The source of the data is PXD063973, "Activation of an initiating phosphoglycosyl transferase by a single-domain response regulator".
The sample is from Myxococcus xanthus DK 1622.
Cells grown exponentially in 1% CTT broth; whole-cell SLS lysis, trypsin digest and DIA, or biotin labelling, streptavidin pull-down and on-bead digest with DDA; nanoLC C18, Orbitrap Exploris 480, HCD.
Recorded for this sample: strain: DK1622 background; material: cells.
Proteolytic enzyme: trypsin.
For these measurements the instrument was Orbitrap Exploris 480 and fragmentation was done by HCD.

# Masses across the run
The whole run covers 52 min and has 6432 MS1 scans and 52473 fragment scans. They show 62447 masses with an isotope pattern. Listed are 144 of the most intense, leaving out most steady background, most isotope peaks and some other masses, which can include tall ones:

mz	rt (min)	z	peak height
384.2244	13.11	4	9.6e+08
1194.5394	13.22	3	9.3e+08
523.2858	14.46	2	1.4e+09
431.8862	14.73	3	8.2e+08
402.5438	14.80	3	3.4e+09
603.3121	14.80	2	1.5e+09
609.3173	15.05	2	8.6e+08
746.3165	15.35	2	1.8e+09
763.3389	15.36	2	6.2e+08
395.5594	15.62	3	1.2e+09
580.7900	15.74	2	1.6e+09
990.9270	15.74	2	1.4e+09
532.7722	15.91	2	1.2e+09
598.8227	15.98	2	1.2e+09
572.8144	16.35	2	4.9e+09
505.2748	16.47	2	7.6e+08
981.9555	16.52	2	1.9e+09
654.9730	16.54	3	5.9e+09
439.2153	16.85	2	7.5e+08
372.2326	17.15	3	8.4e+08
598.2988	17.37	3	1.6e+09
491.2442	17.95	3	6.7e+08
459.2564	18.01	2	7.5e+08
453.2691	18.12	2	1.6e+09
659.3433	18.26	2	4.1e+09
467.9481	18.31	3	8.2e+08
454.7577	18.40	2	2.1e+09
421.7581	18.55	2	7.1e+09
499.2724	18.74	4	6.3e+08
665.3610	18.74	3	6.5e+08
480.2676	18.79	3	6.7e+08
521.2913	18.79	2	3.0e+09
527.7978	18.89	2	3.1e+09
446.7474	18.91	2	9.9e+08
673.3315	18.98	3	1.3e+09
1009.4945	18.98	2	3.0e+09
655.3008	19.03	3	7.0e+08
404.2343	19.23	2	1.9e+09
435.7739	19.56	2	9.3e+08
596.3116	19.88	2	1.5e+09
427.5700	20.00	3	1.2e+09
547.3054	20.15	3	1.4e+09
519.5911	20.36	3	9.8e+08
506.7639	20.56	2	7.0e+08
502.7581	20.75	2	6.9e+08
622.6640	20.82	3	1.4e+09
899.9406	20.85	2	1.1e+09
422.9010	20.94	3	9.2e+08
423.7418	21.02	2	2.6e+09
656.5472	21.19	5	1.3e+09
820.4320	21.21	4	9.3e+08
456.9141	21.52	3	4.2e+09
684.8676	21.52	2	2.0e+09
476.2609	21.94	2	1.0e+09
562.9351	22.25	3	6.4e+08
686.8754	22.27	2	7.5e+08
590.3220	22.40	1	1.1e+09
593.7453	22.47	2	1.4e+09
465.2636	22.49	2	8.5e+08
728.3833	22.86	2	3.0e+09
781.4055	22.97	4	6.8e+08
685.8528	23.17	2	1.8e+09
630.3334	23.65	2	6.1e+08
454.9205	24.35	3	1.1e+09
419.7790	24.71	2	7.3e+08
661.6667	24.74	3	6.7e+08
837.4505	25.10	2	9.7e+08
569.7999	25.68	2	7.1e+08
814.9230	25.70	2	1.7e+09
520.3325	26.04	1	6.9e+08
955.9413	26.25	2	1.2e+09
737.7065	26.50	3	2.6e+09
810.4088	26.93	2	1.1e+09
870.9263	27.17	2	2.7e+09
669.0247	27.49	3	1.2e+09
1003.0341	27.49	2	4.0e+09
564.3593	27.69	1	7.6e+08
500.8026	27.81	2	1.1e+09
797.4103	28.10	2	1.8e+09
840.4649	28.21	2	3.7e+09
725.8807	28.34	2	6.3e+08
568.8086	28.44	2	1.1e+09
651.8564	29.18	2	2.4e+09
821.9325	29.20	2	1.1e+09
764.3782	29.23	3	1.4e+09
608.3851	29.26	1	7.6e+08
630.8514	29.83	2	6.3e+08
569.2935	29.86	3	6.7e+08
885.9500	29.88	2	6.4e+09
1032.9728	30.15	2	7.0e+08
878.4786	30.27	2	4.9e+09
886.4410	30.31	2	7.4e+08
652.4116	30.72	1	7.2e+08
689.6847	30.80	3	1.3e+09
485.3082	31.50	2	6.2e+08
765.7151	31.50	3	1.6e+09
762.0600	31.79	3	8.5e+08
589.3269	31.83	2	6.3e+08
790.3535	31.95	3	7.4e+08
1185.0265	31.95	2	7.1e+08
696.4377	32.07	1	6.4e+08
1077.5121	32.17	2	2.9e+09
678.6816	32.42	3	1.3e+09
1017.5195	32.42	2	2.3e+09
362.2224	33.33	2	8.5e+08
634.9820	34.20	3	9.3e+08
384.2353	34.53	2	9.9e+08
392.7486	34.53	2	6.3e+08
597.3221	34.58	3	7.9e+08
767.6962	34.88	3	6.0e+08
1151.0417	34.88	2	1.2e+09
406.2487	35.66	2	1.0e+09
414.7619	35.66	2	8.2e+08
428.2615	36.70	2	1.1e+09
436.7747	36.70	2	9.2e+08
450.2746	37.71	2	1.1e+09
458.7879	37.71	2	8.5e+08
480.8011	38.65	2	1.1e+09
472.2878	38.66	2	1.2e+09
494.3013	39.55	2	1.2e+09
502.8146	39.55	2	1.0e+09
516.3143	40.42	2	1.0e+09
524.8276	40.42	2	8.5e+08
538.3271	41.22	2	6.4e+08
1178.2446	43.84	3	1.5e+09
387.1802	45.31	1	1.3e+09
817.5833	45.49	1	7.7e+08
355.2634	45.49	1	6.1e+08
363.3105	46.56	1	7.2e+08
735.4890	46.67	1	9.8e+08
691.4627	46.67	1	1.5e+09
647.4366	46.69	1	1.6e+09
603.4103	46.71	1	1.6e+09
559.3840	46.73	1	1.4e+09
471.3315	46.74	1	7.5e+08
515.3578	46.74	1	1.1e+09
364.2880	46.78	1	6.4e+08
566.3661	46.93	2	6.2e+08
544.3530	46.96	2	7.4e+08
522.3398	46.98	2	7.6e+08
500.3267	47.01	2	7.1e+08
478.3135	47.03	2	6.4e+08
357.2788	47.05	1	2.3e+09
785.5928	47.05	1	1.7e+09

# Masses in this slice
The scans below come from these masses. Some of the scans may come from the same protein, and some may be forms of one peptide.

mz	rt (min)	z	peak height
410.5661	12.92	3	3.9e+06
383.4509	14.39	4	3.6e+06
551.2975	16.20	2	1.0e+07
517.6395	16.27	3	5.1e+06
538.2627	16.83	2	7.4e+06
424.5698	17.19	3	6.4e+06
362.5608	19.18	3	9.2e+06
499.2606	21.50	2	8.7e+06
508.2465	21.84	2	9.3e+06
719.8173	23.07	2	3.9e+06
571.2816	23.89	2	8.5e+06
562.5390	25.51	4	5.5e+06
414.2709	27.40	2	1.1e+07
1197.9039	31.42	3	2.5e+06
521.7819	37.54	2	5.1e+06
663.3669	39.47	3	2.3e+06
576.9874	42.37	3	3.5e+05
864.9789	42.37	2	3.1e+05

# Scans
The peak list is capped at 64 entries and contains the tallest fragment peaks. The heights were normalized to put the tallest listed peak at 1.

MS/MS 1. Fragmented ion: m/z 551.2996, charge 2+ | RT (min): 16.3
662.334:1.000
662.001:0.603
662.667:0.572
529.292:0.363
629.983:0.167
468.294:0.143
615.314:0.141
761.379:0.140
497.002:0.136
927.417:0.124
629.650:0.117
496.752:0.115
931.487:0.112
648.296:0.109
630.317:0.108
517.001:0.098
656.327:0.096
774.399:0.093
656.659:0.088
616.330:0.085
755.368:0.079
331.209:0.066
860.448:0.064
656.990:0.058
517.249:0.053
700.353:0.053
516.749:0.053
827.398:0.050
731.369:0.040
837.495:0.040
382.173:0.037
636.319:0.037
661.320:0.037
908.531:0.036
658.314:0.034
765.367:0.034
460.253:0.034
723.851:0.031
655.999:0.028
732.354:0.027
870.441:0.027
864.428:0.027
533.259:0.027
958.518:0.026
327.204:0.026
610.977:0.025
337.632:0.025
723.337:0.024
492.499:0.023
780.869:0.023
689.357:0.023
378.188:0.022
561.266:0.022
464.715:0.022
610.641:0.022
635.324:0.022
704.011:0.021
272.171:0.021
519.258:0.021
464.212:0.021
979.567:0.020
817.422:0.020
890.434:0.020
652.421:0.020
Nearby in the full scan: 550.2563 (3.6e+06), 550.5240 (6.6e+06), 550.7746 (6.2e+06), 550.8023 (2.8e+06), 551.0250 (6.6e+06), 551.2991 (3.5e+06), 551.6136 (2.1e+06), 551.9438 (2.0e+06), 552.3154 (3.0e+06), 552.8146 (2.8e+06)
Interpreted peaks: y6 at 761.379; y8 at 931.487; y5 at 648.296; y7 at 860.448; y4 at 561.266
Proposed peptide: AVAVLSEQER, probability 90%
Source protein: DNA-binding regulatory protein (MXAN_1709, Q1DBL3)

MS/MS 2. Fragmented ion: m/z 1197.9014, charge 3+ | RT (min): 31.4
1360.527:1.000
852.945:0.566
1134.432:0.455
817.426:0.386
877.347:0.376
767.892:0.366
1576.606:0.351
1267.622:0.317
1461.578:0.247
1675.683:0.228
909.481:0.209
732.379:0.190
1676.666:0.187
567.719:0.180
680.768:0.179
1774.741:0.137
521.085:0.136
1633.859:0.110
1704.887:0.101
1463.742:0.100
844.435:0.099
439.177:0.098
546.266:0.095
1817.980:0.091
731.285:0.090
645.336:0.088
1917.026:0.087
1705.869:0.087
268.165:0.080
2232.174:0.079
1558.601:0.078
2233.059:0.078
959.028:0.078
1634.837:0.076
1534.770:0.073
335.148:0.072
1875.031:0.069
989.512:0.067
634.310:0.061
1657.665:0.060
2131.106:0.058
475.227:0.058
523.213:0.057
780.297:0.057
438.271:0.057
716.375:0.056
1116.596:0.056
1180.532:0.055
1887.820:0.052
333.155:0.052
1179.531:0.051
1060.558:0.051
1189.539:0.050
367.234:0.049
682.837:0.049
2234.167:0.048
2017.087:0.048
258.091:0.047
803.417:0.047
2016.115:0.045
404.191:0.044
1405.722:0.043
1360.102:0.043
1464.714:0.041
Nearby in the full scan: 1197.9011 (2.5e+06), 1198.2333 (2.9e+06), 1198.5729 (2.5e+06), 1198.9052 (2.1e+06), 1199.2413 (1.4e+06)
Interpreted peaks: y11 at 1360.527; b18(2+) at 852.945; y9 at 1134.432; b17(2+) at 817.426; y7 at 877.347; b16(2+) at 767.892; y13 at 1576.606; b13 at 1267.622; y12 at 1461.578; y14 at 1675.683; b19(2+) at 909.481; b15(2+) at 732.379; y9(2+) at 567.719; y11(2+) at 680.768; y15 at 1774.741; b17 at 1633.859; b18 at 1704.887; b15 at 1463.742; b9 at 844.435; y7(2+) at 439.177; b6 at 546.266; b19 at 1817.980; y12(2+) at 731.285; b7 at 645.336; b20 at 1917.026; internal PVA at 268.165; b23 at 2232.174; y13-H2O at 1558.601; b20(2+) at 959.028; b16 at 1534.770; y2 at 335.148; b13(2+) at 634.310; y14-H2O at 1657.665; b22 at 2131.106; b5 at 475.227; y4 at 523.213; y6 at 780.297; internal PVAVA at 438.271; b8 at 716.375; b23(2+) at 1116.596; y16 at 1887.820; b3 at 333.155; internal PVAV at 367.234; b14(2+) at 682.837; internal PC[Carbamidomethyl] at 258.091; b21 at 2016.115; b4 at 404.191
Proposed peptide: NAFAAAVAQGHTQPVAVAIVVDTPEPC[Carbamidomethyl]PPC[Carbamidomethyl]GMC[Carbamidomethyl]R, probability 99%
Source protein: Cytidine deaminase (cdd, Q1D0H9)

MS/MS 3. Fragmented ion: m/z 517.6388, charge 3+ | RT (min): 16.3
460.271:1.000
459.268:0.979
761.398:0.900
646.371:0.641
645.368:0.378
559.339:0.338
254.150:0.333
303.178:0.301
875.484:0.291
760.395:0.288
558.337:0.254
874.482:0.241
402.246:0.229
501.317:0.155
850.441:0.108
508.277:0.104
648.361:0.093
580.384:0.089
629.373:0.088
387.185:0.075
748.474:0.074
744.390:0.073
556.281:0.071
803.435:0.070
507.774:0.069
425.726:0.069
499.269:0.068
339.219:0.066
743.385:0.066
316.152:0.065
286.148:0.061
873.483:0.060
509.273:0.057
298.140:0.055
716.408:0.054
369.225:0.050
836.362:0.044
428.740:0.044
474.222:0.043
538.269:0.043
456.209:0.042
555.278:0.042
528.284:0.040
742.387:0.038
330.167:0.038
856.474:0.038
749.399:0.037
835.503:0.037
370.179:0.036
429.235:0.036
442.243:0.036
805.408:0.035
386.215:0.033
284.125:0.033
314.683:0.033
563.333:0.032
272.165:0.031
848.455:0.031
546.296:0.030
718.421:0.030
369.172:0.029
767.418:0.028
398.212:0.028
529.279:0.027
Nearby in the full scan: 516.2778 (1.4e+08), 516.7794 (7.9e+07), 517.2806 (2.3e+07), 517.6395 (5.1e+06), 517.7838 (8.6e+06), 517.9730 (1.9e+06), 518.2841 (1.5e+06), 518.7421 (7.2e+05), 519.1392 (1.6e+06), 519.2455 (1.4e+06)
Interpreted peaks: y2 at 303.178; y8 at 874.482; y3 at 402.246; y4 at 501.317; b6 at 580.384; y5 at 629.373; b8 at 748.474; y7 at 803.435; b7(2+) at 339.219; y2-NH3 at 286.148; y6 at 716.408; y8-H2O(2+) at 428.740; y8-H2O at 856.474; b9 at 835.503; y8-NH3(2+) at 429.235
Proposed peptide: LGLKPAPASSQVVQR, probability 99%
Source protein: Adenylosuccinate lyase (purB, Q1DAL5)
Probable second peptide in the scan: GTLDSVGVAGR/2 at m/z 516.28, with b4 at 387.185; y5 at 459.268; b5 at 474.222; y6 at 558.337; y7 at 645.368; y8 at 760.395; y9 at 873.483

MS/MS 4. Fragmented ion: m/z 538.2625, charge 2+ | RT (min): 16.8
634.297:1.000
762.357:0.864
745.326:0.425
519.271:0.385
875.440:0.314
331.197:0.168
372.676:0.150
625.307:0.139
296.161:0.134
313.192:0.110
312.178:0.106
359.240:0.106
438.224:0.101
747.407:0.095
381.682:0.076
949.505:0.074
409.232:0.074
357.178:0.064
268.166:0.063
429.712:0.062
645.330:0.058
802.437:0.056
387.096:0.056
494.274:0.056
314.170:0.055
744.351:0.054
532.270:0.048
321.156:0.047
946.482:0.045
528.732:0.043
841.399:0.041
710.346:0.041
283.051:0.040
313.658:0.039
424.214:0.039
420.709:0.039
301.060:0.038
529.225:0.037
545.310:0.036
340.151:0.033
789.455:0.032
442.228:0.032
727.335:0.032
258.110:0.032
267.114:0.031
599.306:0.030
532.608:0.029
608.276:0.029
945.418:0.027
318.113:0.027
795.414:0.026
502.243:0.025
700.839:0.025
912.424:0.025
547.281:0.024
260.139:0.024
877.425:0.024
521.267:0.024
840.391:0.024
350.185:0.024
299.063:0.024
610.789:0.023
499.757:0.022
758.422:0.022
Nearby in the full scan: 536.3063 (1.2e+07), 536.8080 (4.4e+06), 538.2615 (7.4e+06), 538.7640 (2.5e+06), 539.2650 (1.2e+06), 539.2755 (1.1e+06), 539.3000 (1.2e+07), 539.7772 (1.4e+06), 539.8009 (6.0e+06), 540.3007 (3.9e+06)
Interpreted peaks: y5 at 634.297; y6 at 762.357; y6-NH3 at 745.326; y4 at 519.271; y7 at 875.440; y6-H2O(2+) at 372.676; b3-H2O at 296.161; y3 at 359.240; y7(2+) at 438.224; y6(2+) at 381.682; internal LQD at 357.178; y7-NH3(2+) at 429.712; b3 at 314.170; y6-H2O at 744.351; y8 at 946.482; b4-H2O at 424.214; b4 at 442.228; y4-NH3 at 502.243; y4(2+) at 260.139
Proposed peptide: EALQDC[Carbamidomethyl]LAR, probability 99%
Source protein: Adenylosuccinate lyase (purB, Q1DAL5)

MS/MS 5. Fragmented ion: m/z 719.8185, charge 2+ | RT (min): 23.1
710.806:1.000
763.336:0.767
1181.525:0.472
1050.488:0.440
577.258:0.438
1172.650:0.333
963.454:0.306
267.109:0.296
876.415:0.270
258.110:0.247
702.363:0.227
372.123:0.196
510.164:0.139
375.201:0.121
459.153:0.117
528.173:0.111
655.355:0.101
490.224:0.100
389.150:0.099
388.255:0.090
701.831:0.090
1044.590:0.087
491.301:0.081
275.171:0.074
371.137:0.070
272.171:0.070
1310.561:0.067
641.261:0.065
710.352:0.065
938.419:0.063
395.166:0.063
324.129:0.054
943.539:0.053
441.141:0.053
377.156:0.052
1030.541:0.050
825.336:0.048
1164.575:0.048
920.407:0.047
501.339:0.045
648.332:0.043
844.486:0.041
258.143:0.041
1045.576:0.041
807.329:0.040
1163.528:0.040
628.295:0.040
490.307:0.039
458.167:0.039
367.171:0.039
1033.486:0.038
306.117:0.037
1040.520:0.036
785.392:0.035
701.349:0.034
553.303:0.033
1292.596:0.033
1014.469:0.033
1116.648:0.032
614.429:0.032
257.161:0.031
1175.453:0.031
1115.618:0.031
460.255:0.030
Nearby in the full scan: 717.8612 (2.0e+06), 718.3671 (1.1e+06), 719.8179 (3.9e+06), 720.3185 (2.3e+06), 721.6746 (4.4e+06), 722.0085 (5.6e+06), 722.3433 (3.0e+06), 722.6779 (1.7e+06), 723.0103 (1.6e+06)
Interpreted peaks: precursor-H2O(2+) at 710.806; y6 at 763.336; y10 at 1181.525; y9 at 1050.488; y5 at 577.258; y8 at 963.454; y7 at 876.415; b2 at 258.110; b3-NH3 at 372.123; y3 at 375.201; b4-NH3 at 459.153; y4 at 490.224; b3 at 389.150; b3-H2O at 371.137; y11 at 1310.561; y10-H2O at 1163.528; b4-H2O at 458.167
Proposed peptide: QEMSSLWSDEAR, probability 99%
Source protein: Adenylosuccinate lyase (purB, Q1DAL5)
Probable second peptide in the scan: EHGATVDDLLLQK/2 at m/z 719.88, with b2 at 267.109; y2 at 275.171; b3 at 324.129; y3 at 388.255; b4 at 395.166; y4 at 501.339; y5 at 614.429; b8 at 825.336; b9 at 938.419; y9 at 1044.590; y11 at 1172.650

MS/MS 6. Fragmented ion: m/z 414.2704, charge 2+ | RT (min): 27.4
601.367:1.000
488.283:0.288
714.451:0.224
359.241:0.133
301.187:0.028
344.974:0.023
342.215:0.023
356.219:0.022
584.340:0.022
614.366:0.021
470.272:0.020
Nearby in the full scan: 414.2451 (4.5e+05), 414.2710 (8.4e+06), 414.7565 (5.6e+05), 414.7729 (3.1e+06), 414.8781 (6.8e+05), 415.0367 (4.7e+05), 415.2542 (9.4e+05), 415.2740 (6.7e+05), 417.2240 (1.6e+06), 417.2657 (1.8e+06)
Interpreted peaks: y5 at 601.367; y4 at 488.283; y6 at 714.451; y3 at 359.241; y5(2+) at 301.187; y3-NH3 at 342.215; internal LLE at 356.219; y5-NH3 at 584.340; y4-H2O at 470.272
Proposed peptide: LLLELAR, probability 75%; or LILEIAR, probability 15%; or LILELAR, probability 5%
Mass alone cannot separate the I and L versions.
Source protein: Adenylosuccinate lyase (purB, Q1DAL5)

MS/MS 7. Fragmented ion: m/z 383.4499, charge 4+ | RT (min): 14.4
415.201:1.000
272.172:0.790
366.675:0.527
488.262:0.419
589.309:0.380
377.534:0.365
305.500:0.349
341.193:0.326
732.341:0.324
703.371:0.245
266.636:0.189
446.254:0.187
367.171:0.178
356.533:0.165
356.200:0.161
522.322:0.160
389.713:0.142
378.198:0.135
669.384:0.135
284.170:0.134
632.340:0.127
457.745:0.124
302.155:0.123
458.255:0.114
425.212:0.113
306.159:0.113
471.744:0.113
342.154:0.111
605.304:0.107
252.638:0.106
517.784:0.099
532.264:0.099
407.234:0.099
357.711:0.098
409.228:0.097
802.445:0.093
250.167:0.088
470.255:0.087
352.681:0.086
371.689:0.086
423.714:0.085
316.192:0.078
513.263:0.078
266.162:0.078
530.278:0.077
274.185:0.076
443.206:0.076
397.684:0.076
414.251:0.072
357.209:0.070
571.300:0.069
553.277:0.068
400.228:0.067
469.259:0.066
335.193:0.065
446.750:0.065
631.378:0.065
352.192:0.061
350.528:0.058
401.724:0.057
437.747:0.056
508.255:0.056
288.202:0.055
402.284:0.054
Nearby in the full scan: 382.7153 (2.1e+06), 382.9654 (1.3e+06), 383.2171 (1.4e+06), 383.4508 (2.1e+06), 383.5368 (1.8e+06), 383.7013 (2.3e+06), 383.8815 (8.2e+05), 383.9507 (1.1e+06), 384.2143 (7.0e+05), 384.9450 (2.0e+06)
Interpreted peaks: b8(2+) at 415.201; b7(2+) at 366.675; y4 at 488.262; y5 at 589.309; y3 at 341.193; b7 at 732.341; b5(2+) at 266.636; y2 at 284.170; b6(2+) at 302.155; b9(2+) at 471.744; internal FGH at 342.154; b5 at 532.264; y4-H2O at 470.255; b10-H2O(2+) at 513.263; y2-H2O at 266.162; internal TFGH at 443.206; y5-H2O at 571.300; y7(2+) at 400.228
Proposed peptide: SHGIHAEPITFGHK, probability 99%
Source protein: Adenylosuccinate lyase (purB, Q1DAL5)

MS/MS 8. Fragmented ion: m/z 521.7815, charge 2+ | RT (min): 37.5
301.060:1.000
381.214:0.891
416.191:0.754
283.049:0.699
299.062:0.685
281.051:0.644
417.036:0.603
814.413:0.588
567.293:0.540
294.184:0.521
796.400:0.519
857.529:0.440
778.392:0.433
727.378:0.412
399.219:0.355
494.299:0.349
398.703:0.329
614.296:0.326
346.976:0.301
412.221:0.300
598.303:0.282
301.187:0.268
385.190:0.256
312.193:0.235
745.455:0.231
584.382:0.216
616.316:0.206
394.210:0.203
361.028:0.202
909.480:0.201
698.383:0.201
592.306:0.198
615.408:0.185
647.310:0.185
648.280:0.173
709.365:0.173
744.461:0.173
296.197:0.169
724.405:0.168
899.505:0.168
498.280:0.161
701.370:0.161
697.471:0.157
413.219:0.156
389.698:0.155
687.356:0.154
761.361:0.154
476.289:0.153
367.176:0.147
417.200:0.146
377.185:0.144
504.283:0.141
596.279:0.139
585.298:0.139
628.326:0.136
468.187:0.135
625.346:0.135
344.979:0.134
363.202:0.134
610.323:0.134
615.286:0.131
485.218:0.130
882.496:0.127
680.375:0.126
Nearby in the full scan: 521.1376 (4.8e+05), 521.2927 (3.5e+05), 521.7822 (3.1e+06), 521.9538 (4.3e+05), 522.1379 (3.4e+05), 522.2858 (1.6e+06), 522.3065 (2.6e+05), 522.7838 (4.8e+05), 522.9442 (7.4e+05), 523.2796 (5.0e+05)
Interpreted peaks: b3 at 416.191; b7 at 814.413; b7-H2O at 796.400; b6 at 727.378; b5 at 614.296; b8-H2O at 909.480; b6-H2O at 709.365; b5-H2O at 596.279
Proposed peptide: TQWPTLSLP, probability 95%
Source protein: DNA-binding regulatory protein (MXAN_1709, Q1DBL3)

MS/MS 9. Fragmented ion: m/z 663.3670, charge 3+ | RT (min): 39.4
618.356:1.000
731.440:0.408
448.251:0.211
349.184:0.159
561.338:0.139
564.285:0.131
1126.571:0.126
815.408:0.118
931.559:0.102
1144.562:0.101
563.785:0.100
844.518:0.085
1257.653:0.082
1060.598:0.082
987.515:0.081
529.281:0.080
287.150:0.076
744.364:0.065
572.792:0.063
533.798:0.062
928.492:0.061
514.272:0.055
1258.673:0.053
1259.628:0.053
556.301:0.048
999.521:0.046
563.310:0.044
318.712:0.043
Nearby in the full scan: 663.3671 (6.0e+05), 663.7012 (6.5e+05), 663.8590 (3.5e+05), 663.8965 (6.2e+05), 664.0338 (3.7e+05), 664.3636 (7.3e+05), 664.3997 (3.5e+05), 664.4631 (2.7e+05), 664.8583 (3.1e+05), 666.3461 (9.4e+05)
Interpreted peaks: y6 at 618.356; y7 at 731.440; y4 at 448.251; y3 at 349.184; y5 at 561.338; b10-H2O(2+)+i at 564.285; b10-H2O at 1126.571; b7 at 815.408; y9 at 931.559; b10 at 1144.562; b10-H2O(2+) at 563.785; y8 at 844.518; b11 at 1257.653; y10 at 1060.598; b6 at 744.364; b10(2+) at 572.792; b8 at 928.492
Proposed peptide: MKQDQLALESLLGLVSSR, probability 99%
Source protein: DNA-binding regulatory protein (MXAN_1709, Q1DBL3)

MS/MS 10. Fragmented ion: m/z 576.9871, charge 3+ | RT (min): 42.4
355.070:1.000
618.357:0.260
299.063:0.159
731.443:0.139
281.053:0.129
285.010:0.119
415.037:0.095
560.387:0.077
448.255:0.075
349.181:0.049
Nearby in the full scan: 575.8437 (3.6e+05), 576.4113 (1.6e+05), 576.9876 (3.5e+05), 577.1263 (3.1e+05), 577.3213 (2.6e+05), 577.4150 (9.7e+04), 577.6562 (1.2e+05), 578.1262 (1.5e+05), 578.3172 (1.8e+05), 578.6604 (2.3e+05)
Against scan 9, this peptide measures about 259.14 Da lighter. The peaks in common include that scan's y3, y4, y6 and y7.
Interpreted peaks: y6 at 618.357; y7 at 731.443; y4 at 448.255; y3 at 349.181
Proposed peptide: QDQLALESLLGLVSSR, probability 90%
Source protein: DNA-binding regulatory protein (MXAN_1709, Q1DBL3)

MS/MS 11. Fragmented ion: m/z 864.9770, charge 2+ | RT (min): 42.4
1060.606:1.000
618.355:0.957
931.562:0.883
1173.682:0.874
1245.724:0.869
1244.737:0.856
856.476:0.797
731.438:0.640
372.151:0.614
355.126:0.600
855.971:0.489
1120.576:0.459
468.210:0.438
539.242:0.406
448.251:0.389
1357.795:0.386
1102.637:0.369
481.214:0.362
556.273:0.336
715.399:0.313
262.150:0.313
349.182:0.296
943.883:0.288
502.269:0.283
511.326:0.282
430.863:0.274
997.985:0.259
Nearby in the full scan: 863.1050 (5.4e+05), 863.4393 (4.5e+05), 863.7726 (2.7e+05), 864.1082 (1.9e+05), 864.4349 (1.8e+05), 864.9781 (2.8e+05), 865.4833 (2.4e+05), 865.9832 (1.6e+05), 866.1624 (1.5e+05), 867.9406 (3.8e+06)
The same neutral mass as scan 10, at another charge and at about the same time. Shared peaks include that scan's y3, y4, y6 and y7.
Interpreted peaks: y10 at 1060.606; y6 at 618.355; y9 at 931.562; y11 at 1173.682; precursor-H2O(2+)+i at 856.476; y7 at 731.438; b3 at 372.151; b3-NH3 at 355.126; precursor-H2O(2+) at 855.971; b4-NH3 at 468.210; b5-NH3 at 539.242; y4 at 448.251; y13 at 1357.795; b5 at 556.273; y2 at 262.150; y3 at 349.182
Proposed peptide: QDQLALESLLGLVSSR, probability 99%
Source protein: DNA-binding regulatory protein (MXAN_1709, Q1DBL3)

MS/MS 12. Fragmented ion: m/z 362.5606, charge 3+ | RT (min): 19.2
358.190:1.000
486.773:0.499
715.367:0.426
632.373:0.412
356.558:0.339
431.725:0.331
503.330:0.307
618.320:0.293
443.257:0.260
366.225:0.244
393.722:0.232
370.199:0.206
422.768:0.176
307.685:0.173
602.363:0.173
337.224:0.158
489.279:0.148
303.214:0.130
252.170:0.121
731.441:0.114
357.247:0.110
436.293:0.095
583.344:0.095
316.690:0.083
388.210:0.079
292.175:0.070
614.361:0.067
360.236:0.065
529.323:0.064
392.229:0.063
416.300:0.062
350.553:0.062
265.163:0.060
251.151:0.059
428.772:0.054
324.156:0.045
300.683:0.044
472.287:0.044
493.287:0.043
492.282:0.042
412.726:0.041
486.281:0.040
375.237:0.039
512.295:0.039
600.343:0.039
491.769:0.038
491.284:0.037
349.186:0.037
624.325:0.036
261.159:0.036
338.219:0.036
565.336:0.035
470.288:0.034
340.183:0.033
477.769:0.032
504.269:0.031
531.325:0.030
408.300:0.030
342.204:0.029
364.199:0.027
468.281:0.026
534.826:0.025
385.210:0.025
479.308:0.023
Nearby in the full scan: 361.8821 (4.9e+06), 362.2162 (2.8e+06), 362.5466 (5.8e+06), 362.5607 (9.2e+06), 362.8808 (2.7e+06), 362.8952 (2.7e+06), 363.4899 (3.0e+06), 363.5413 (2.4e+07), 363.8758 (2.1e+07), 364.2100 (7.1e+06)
Interpreted peaks: y5 at 632.373; precursor-H2O(3+) at 356.558; y4 at 503.330; y6(2+) at 366.225; y7(2+) at 422.768; y5-H2O(2+) at 307.685; b3-H2O at 337.224; y2 at 303.214; y4(2+) at 252.170; y6 at 731.441; b4-H2O at 436.293; b5 at 583.344; y5(2+) at 316.690; y5-H2O at 614.361; y3 at 416.300; b5-H2O at 565.336; b8(2+) at 470.288; internal LVE at 342.204; y8(2+) at 479.308
Proposed peptide: QLLVESLRK, probability 99%
Source protein: DNA-binding regulatory protein (MXAN_1709, Q1DBL3)
Probable second peptide in the scan: LLFPEEGKR/3 at m/z 363.54, with y3 at 360.236; y4 at 489.279; b5 at 600.343; y5 at 618.320

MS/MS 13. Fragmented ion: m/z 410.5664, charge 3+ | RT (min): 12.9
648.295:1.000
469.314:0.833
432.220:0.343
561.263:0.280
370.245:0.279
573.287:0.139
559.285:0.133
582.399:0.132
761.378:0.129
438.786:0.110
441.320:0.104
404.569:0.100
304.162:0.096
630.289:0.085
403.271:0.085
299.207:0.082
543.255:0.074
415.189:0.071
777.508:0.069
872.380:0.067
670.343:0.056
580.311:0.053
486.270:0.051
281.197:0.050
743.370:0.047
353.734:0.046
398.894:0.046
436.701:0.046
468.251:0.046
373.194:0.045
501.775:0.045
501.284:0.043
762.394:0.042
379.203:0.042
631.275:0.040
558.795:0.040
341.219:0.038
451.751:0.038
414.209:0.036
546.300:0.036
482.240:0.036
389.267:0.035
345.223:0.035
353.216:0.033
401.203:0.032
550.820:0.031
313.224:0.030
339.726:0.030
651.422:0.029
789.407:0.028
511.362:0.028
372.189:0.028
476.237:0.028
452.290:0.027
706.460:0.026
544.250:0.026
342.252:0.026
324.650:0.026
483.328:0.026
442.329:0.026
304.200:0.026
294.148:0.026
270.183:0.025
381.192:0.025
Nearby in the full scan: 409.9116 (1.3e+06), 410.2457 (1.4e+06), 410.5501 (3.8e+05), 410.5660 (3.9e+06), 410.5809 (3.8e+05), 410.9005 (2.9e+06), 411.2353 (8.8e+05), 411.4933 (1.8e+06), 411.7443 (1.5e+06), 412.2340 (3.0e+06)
Relative to scan 1, the neutral mass is about 128.09 Da heavier. The peaks in common include that scan's y4, y5 and y6.
Interpreted peaks: y5 at 648.295; b5 at 469.314; y3 at 432.220; y4 at 561.263; b4 at 370.245; b6 at 582.399; y6 at 761.378; a5 at 441.320; y2 at 304.162; y5-H2O at 630.289; b3 at 299.207; y4-H2O at 543.255; b3-H2O at 281.197; y6-H2O at 743.370; internal AVAV at 341.219; y3-H2O at 414.209; b4-NH3 at 353.216; b7-H2O at 651.422; y6-H2O(2+) at 372.189; b5-NH3 at 452.290; a4 at 342.252; y5(2+) at 324.650; internal VAV at 270.183; y6(2+) at 381.192
Proposed peptide: KAVAVLSEQER, probability 99%
Source protein: DNA-binding regulatory protein (MXAN_1709, Q1DBL3)

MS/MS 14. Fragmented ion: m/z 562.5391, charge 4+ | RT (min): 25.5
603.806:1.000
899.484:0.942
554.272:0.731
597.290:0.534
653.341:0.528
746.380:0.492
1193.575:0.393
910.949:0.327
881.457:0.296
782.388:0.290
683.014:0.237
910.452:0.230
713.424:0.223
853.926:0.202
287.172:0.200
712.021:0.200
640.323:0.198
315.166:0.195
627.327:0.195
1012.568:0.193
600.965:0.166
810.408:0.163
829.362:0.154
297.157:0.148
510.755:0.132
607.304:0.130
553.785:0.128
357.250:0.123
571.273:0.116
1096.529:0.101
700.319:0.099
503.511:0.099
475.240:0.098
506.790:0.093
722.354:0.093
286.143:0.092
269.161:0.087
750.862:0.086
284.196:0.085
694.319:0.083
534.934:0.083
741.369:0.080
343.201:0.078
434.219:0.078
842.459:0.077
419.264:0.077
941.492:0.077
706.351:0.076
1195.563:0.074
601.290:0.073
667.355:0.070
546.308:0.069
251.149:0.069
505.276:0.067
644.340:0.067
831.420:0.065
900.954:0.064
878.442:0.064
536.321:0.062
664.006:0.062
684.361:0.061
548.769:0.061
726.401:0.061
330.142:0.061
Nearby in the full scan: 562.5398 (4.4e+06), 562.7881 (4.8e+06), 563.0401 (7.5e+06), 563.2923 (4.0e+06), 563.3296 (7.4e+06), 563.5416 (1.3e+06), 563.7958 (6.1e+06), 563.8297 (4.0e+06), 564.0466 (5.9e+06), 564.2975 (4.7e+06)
Interpreted peaks: y10(2+) at 597.290; y10 at 1193.575; y16(2+)+i at 910.949; y19(3+) at 683.014; y16(2+) at 910.452; y20(3+) at 712.021; y17(3+) at 640.323; internal SGAV at 315.166; y6 at 829.362; y16(3+) at 607.304; y4 at 571.273; y9 at 1096.529; y5 at 700.319; y12(2+) at 722.354; y4(2+) at 286.143; y3 at 434.219; b10 at 941.492; y14(2+) at 831.420; y18(3+) at 664.006; y9(2+) at 548.769
Proposed peptide: ISGAVGTFAHLPPAVEEHVC[Carbamidomethyl]R, probability 99%
Source protein: Adenylosuccinate lyase (purB, Q1DAL5)

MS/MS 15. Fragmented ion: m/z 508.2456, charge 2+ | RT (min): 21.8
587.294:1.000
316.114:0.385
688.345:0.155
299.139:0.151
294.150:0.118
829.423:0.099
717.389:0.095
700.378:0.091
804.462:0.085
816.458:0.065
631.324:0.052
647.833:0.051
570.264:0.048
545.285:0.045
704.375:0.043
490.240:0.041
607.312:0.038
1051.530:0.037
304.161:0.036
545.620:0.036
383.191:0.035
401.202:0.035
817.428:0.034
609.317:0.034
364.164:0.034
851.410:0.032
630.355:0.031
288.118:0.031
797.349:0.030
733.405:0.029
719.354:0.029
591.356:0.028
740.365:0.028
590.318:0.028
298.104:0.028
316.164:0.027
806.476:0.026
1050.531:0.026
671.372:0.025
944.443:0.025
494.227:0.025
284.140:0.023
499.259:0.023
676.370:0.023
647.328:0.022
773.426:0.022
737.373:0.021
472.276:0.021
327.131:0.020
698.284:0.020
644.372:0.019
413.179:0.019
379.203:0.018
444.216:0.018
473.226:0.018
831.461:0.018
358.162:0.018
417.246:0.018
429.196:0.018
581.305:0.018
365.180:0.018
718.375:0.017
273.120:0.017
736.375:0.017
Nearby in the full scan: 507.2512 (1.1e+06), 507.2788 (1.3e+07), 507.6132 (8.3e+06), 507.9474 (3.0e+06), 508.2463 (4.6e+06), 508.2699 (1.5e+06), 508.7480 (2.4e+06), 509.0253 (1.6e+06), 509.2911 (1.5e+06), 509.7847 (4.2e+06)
Interpreted peaks: y4 at 587.294; b3 at 316.114; y4(2+) at 294.150; y6 at 829.423; y5 at 700.378; y4-NH3 at 570.264; y3 at 490.240; y2 at 304.161; a4 at 401.202; a3 at 288.118; b3-H2O at 298.104; y7 at 944.443; internal PW at 284.140; internal PWE at 413.179; internal DEI at 358.162; b4 at 429.196
Proposed peptide: ADEIPWER, probability 99%
Source protein: Cytidine deaminase (cdd, Q1D0H9)
Probable second peptide in the scan: LLDKSNLQLDMTK/3 at m/z 506.95, with y3 at 379.203; y4 at 494.227; y5 at 607.312; b6 at 671.372

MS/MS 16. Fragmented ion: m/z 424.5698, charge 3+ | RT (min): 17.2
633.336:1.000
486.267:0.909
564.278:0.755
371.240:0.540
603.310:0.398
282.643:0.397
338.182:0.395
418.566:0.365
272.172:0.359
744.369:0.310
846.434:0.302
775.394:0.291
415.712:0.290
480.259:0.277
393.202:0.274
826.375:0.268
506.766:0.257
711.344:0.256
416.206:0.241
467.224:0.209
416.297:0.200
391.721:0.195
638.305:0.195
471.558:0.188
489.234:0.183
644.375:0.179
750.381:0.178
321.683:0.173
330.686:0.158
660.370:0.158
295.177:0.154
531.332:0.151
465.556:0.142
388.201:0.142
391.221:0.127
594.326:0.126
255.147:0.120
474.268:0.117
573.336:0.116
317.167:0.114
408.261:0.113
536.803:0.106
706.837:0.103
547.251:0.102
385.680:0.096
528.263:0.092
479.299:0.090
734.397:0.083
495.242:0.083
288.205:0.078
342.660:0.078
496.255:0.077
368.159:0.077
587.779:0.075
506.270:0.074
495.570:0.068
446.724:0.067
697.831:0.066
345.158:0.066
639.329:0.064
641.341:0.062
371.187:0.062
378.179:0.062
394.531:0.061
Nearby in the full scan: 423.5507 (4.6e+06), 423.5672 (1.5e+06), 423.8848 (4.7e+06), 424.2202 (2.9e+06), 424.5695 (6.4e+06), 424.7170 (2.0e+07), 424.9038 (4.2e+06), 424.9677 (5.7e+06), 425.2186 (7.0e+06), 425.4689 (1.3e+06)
Interpreted peaks: precursor-H2O(3+) at 418.566; y7 at 846.434; y6 at 775.394; y8(2+) at 480.259; y3 at 416.297; y5-H2O(2+) at 321.683; y5(2+) at 330.686; y5 at 660.370; b3-H2O at 295.177; y4 at 531.332; y6(2+) at 388.201; b6-H2O at 594.326; b4-H2O at 408.261; y9(2+) at 536.803; b5-H2O at 479.299
Proposed peptide: QALLADEDLRK, probability 99%
Source protein: Adenylosuccinate lyase (purB, Q1DAL5)
Probable second peptide in the scan: LVAHTGYKDFPEYR/4 at m/z 424.72, with y2 at 338.182; y3 at 467.224; y4 at 564.278; y5 at 711.344; y6 at 826.375

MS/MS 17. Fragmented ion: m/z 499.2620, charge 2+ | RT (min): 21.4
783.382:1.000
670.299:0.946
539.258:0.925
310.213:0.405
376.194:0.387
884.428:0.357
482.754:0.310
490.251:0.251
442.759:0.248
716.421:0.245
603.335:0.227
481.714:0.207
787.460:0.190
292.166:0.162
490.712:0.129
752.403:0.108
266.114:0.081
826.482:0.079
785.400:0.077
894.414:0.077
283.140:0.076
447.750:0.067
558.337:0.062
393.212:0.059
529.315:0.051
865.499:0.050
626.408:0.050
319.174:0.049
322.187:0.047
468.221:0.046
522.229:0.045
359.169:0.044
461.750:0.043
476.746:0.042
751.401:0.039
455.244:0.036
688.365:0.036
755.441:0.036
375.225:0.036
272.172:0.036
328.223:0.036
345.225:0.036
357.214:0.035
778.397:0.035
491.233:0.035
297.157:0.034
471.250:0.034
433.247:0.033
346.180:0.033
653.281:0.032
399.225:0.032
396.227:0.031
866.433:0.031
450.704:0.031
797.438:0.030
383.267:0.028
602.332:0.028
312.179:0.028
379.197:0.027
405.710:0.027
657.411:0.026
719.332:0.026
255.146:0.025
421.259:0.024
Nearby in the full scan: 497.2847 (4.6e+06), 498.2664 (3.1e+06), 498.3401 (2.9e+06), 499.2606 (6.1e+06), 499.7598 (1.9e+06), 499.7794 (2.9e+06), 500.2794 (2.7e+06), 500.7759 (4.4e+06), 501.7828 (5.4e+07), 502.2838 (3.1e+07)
Interpreted peaks: y7 at 783.382; y6 at 670.299; y5 at 539.258; b3-H2O at 310.213; y4 at 376.194; y8 at 884.428; precursor-H2O(2+) at 490.251; y3 at 319.174; y5-NH3 at 522.229; y4-NH3 at 359.169; b3 at 328.223; internal TLM at 346.180
Proposed peptide: LTLMYGGSR, probability 99%
Source protein: DNA-binding regulatory protein (MXAN_1709, Q1DBL3)
Probable second peptide in the scan: NPALLDEVK/2 at m/z 499.78, with b3 at 283.140; y3 at 375.225; b4 at 396.227; y5 at 603.335; y6 at 716.421; y7 at 787.460

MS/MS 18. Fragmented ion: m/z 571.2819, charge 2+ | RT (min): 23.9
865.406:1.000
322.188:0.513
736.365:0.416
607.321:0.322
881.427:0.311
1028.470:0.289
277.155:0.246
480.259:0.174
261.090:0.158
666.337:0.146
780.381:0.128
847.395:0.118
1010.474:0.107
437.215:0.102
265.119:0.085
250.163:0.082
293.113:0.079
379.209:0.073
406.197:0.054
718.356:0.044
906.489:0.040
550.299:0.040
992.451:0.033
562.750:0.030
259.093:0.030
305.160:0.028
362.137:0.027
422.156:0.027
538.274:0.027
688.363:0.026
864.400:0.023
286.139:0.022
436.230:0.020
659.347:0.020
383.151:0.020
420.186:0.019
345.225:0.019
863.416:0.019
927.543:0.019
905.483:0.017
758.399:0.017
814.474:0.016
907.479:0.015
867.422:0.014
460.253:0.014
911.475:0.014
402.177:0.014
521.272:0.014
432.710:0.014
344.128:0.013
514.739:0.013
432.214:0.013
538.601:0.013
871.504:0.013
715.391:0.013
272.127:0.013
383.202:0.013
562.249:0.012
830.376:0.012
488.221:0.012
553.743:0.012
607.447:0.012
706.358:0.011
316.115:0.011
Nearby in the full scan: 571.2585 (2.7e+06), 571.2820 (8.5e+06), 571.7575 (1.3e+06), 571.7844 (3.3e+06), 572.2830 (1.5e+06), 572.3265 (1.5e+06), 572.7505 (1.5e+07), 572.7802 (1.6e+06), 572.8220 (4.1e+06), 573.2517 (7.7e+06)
Interpreted peaks: y7 at 865.406; y2 at 322.188; y6 at 736.365; y5 at 607.321; y8 at 1028.470; b2 at 277.155; y7-H2O at 847.395; y3 at 437.215; internal YE-CO at 265.119; internal YE at 293.113; b3 at 406.197; y6-H2O at 718.356; y4 at 550.299; internal EE at 259.093; y2-NH3 at 305.160; internal YEE at 422.156; internal GLD at 286.139; y3-NH3 at 420.186; y8(2+) at 514.739; internal EEG at 316.115
Proposed peptide: LYEEGLDFR, probability 99%
Source protein: Adenylosuccinate lyase (purB, Q1DAL5)
Probable second peptide in the scan: METNWTFGR/2 at m/z 571.26, with b2 at 261.090; b3 at 362.137; y3 at 379.209; y4 at 480.259; y5 at 666.337; y6 at 780.381; y7 at 881.427; y8 at 1010.474

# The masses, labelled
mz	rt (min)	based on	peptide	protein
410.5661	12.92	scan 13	KAVAVLSEQER	DNA-binding regulatory protein (Q1DBL3)
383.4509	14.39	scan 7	SHGIHAEPITFGHK	purB
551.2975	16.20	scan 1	AVAVLSEQER	DNA-binding regulatory protein (Q1DBL3)
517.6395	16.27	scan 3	LGLKPAPASSQVVQR	purB
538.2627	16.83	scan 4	EALQDC[Carbamidomethyl]LAR	purB
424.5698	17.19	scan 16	QALLADEDLRK	purB
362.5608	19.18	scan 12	QLLVESLRK	DNA-binding regulatory protein (Q1DBL3)
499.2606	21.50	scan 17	LTLMYGGSR	DNA-binding regulatory protein (Q1DBL3)
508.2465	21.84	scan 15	ADEIPWER	cdd
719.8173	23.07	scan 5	QEMSSLWSDEAR	purB
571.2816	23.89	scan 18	LYEEGLDFR	purB
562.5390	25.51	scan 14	ISGAVGTFAHLPPAVEEHVC[Carbamidomethyl]R	purB
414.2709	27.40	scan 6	LLLELAR (I or L uncertain)	purB
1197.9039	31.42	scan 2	NAFAAAVAQGHTQPVAVAIVVDTPEPC[Carbamidomethyl]PPC[Carbamidomethyl]GMC[Carbamidomethyl]R	cdd
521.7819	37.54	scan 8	TQWPTLSLP	DNA-binding regulatory protein (Q1DBL3)
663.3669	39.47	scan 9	MKQDQLALESLLGLVSSR	DNA-binding regulatory protein (Q1DBL3)
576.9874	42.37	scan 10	QDQLALESLLGLVSSR	DNA-binding regulatory protein (Q1DBL3)
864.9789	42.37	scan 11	QDQLALESLLGLVSSR	DNA-binding regulatory protein (Q1DBL3)

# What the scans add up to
- Scans 1, 8, 9, 10, 11, 12, 13 and 17: 7 peptides of DNA-binding regulatory protein (MXAN_1709, Q1DBL3). These scans cover residues 45-53, 202-220, 236-244 and 270-287 of its 297 residues.
- Scans 2 and 15: 2 peptides of Cytidine deaminase (cdd, Q1D0H9). These scans cover residues 2-9 and 61-94 of its 134 residues.
- Scans 3, 4, 5, 6, 7, 14, 16 and 18: 8 peptides of Adenylosuccinate lyase (purB, Q1DAL5). These scans cover residues 8-19, 43-51, 144-157, 184-204, 206-220, 361-367 and 386-405 of its 437 residues.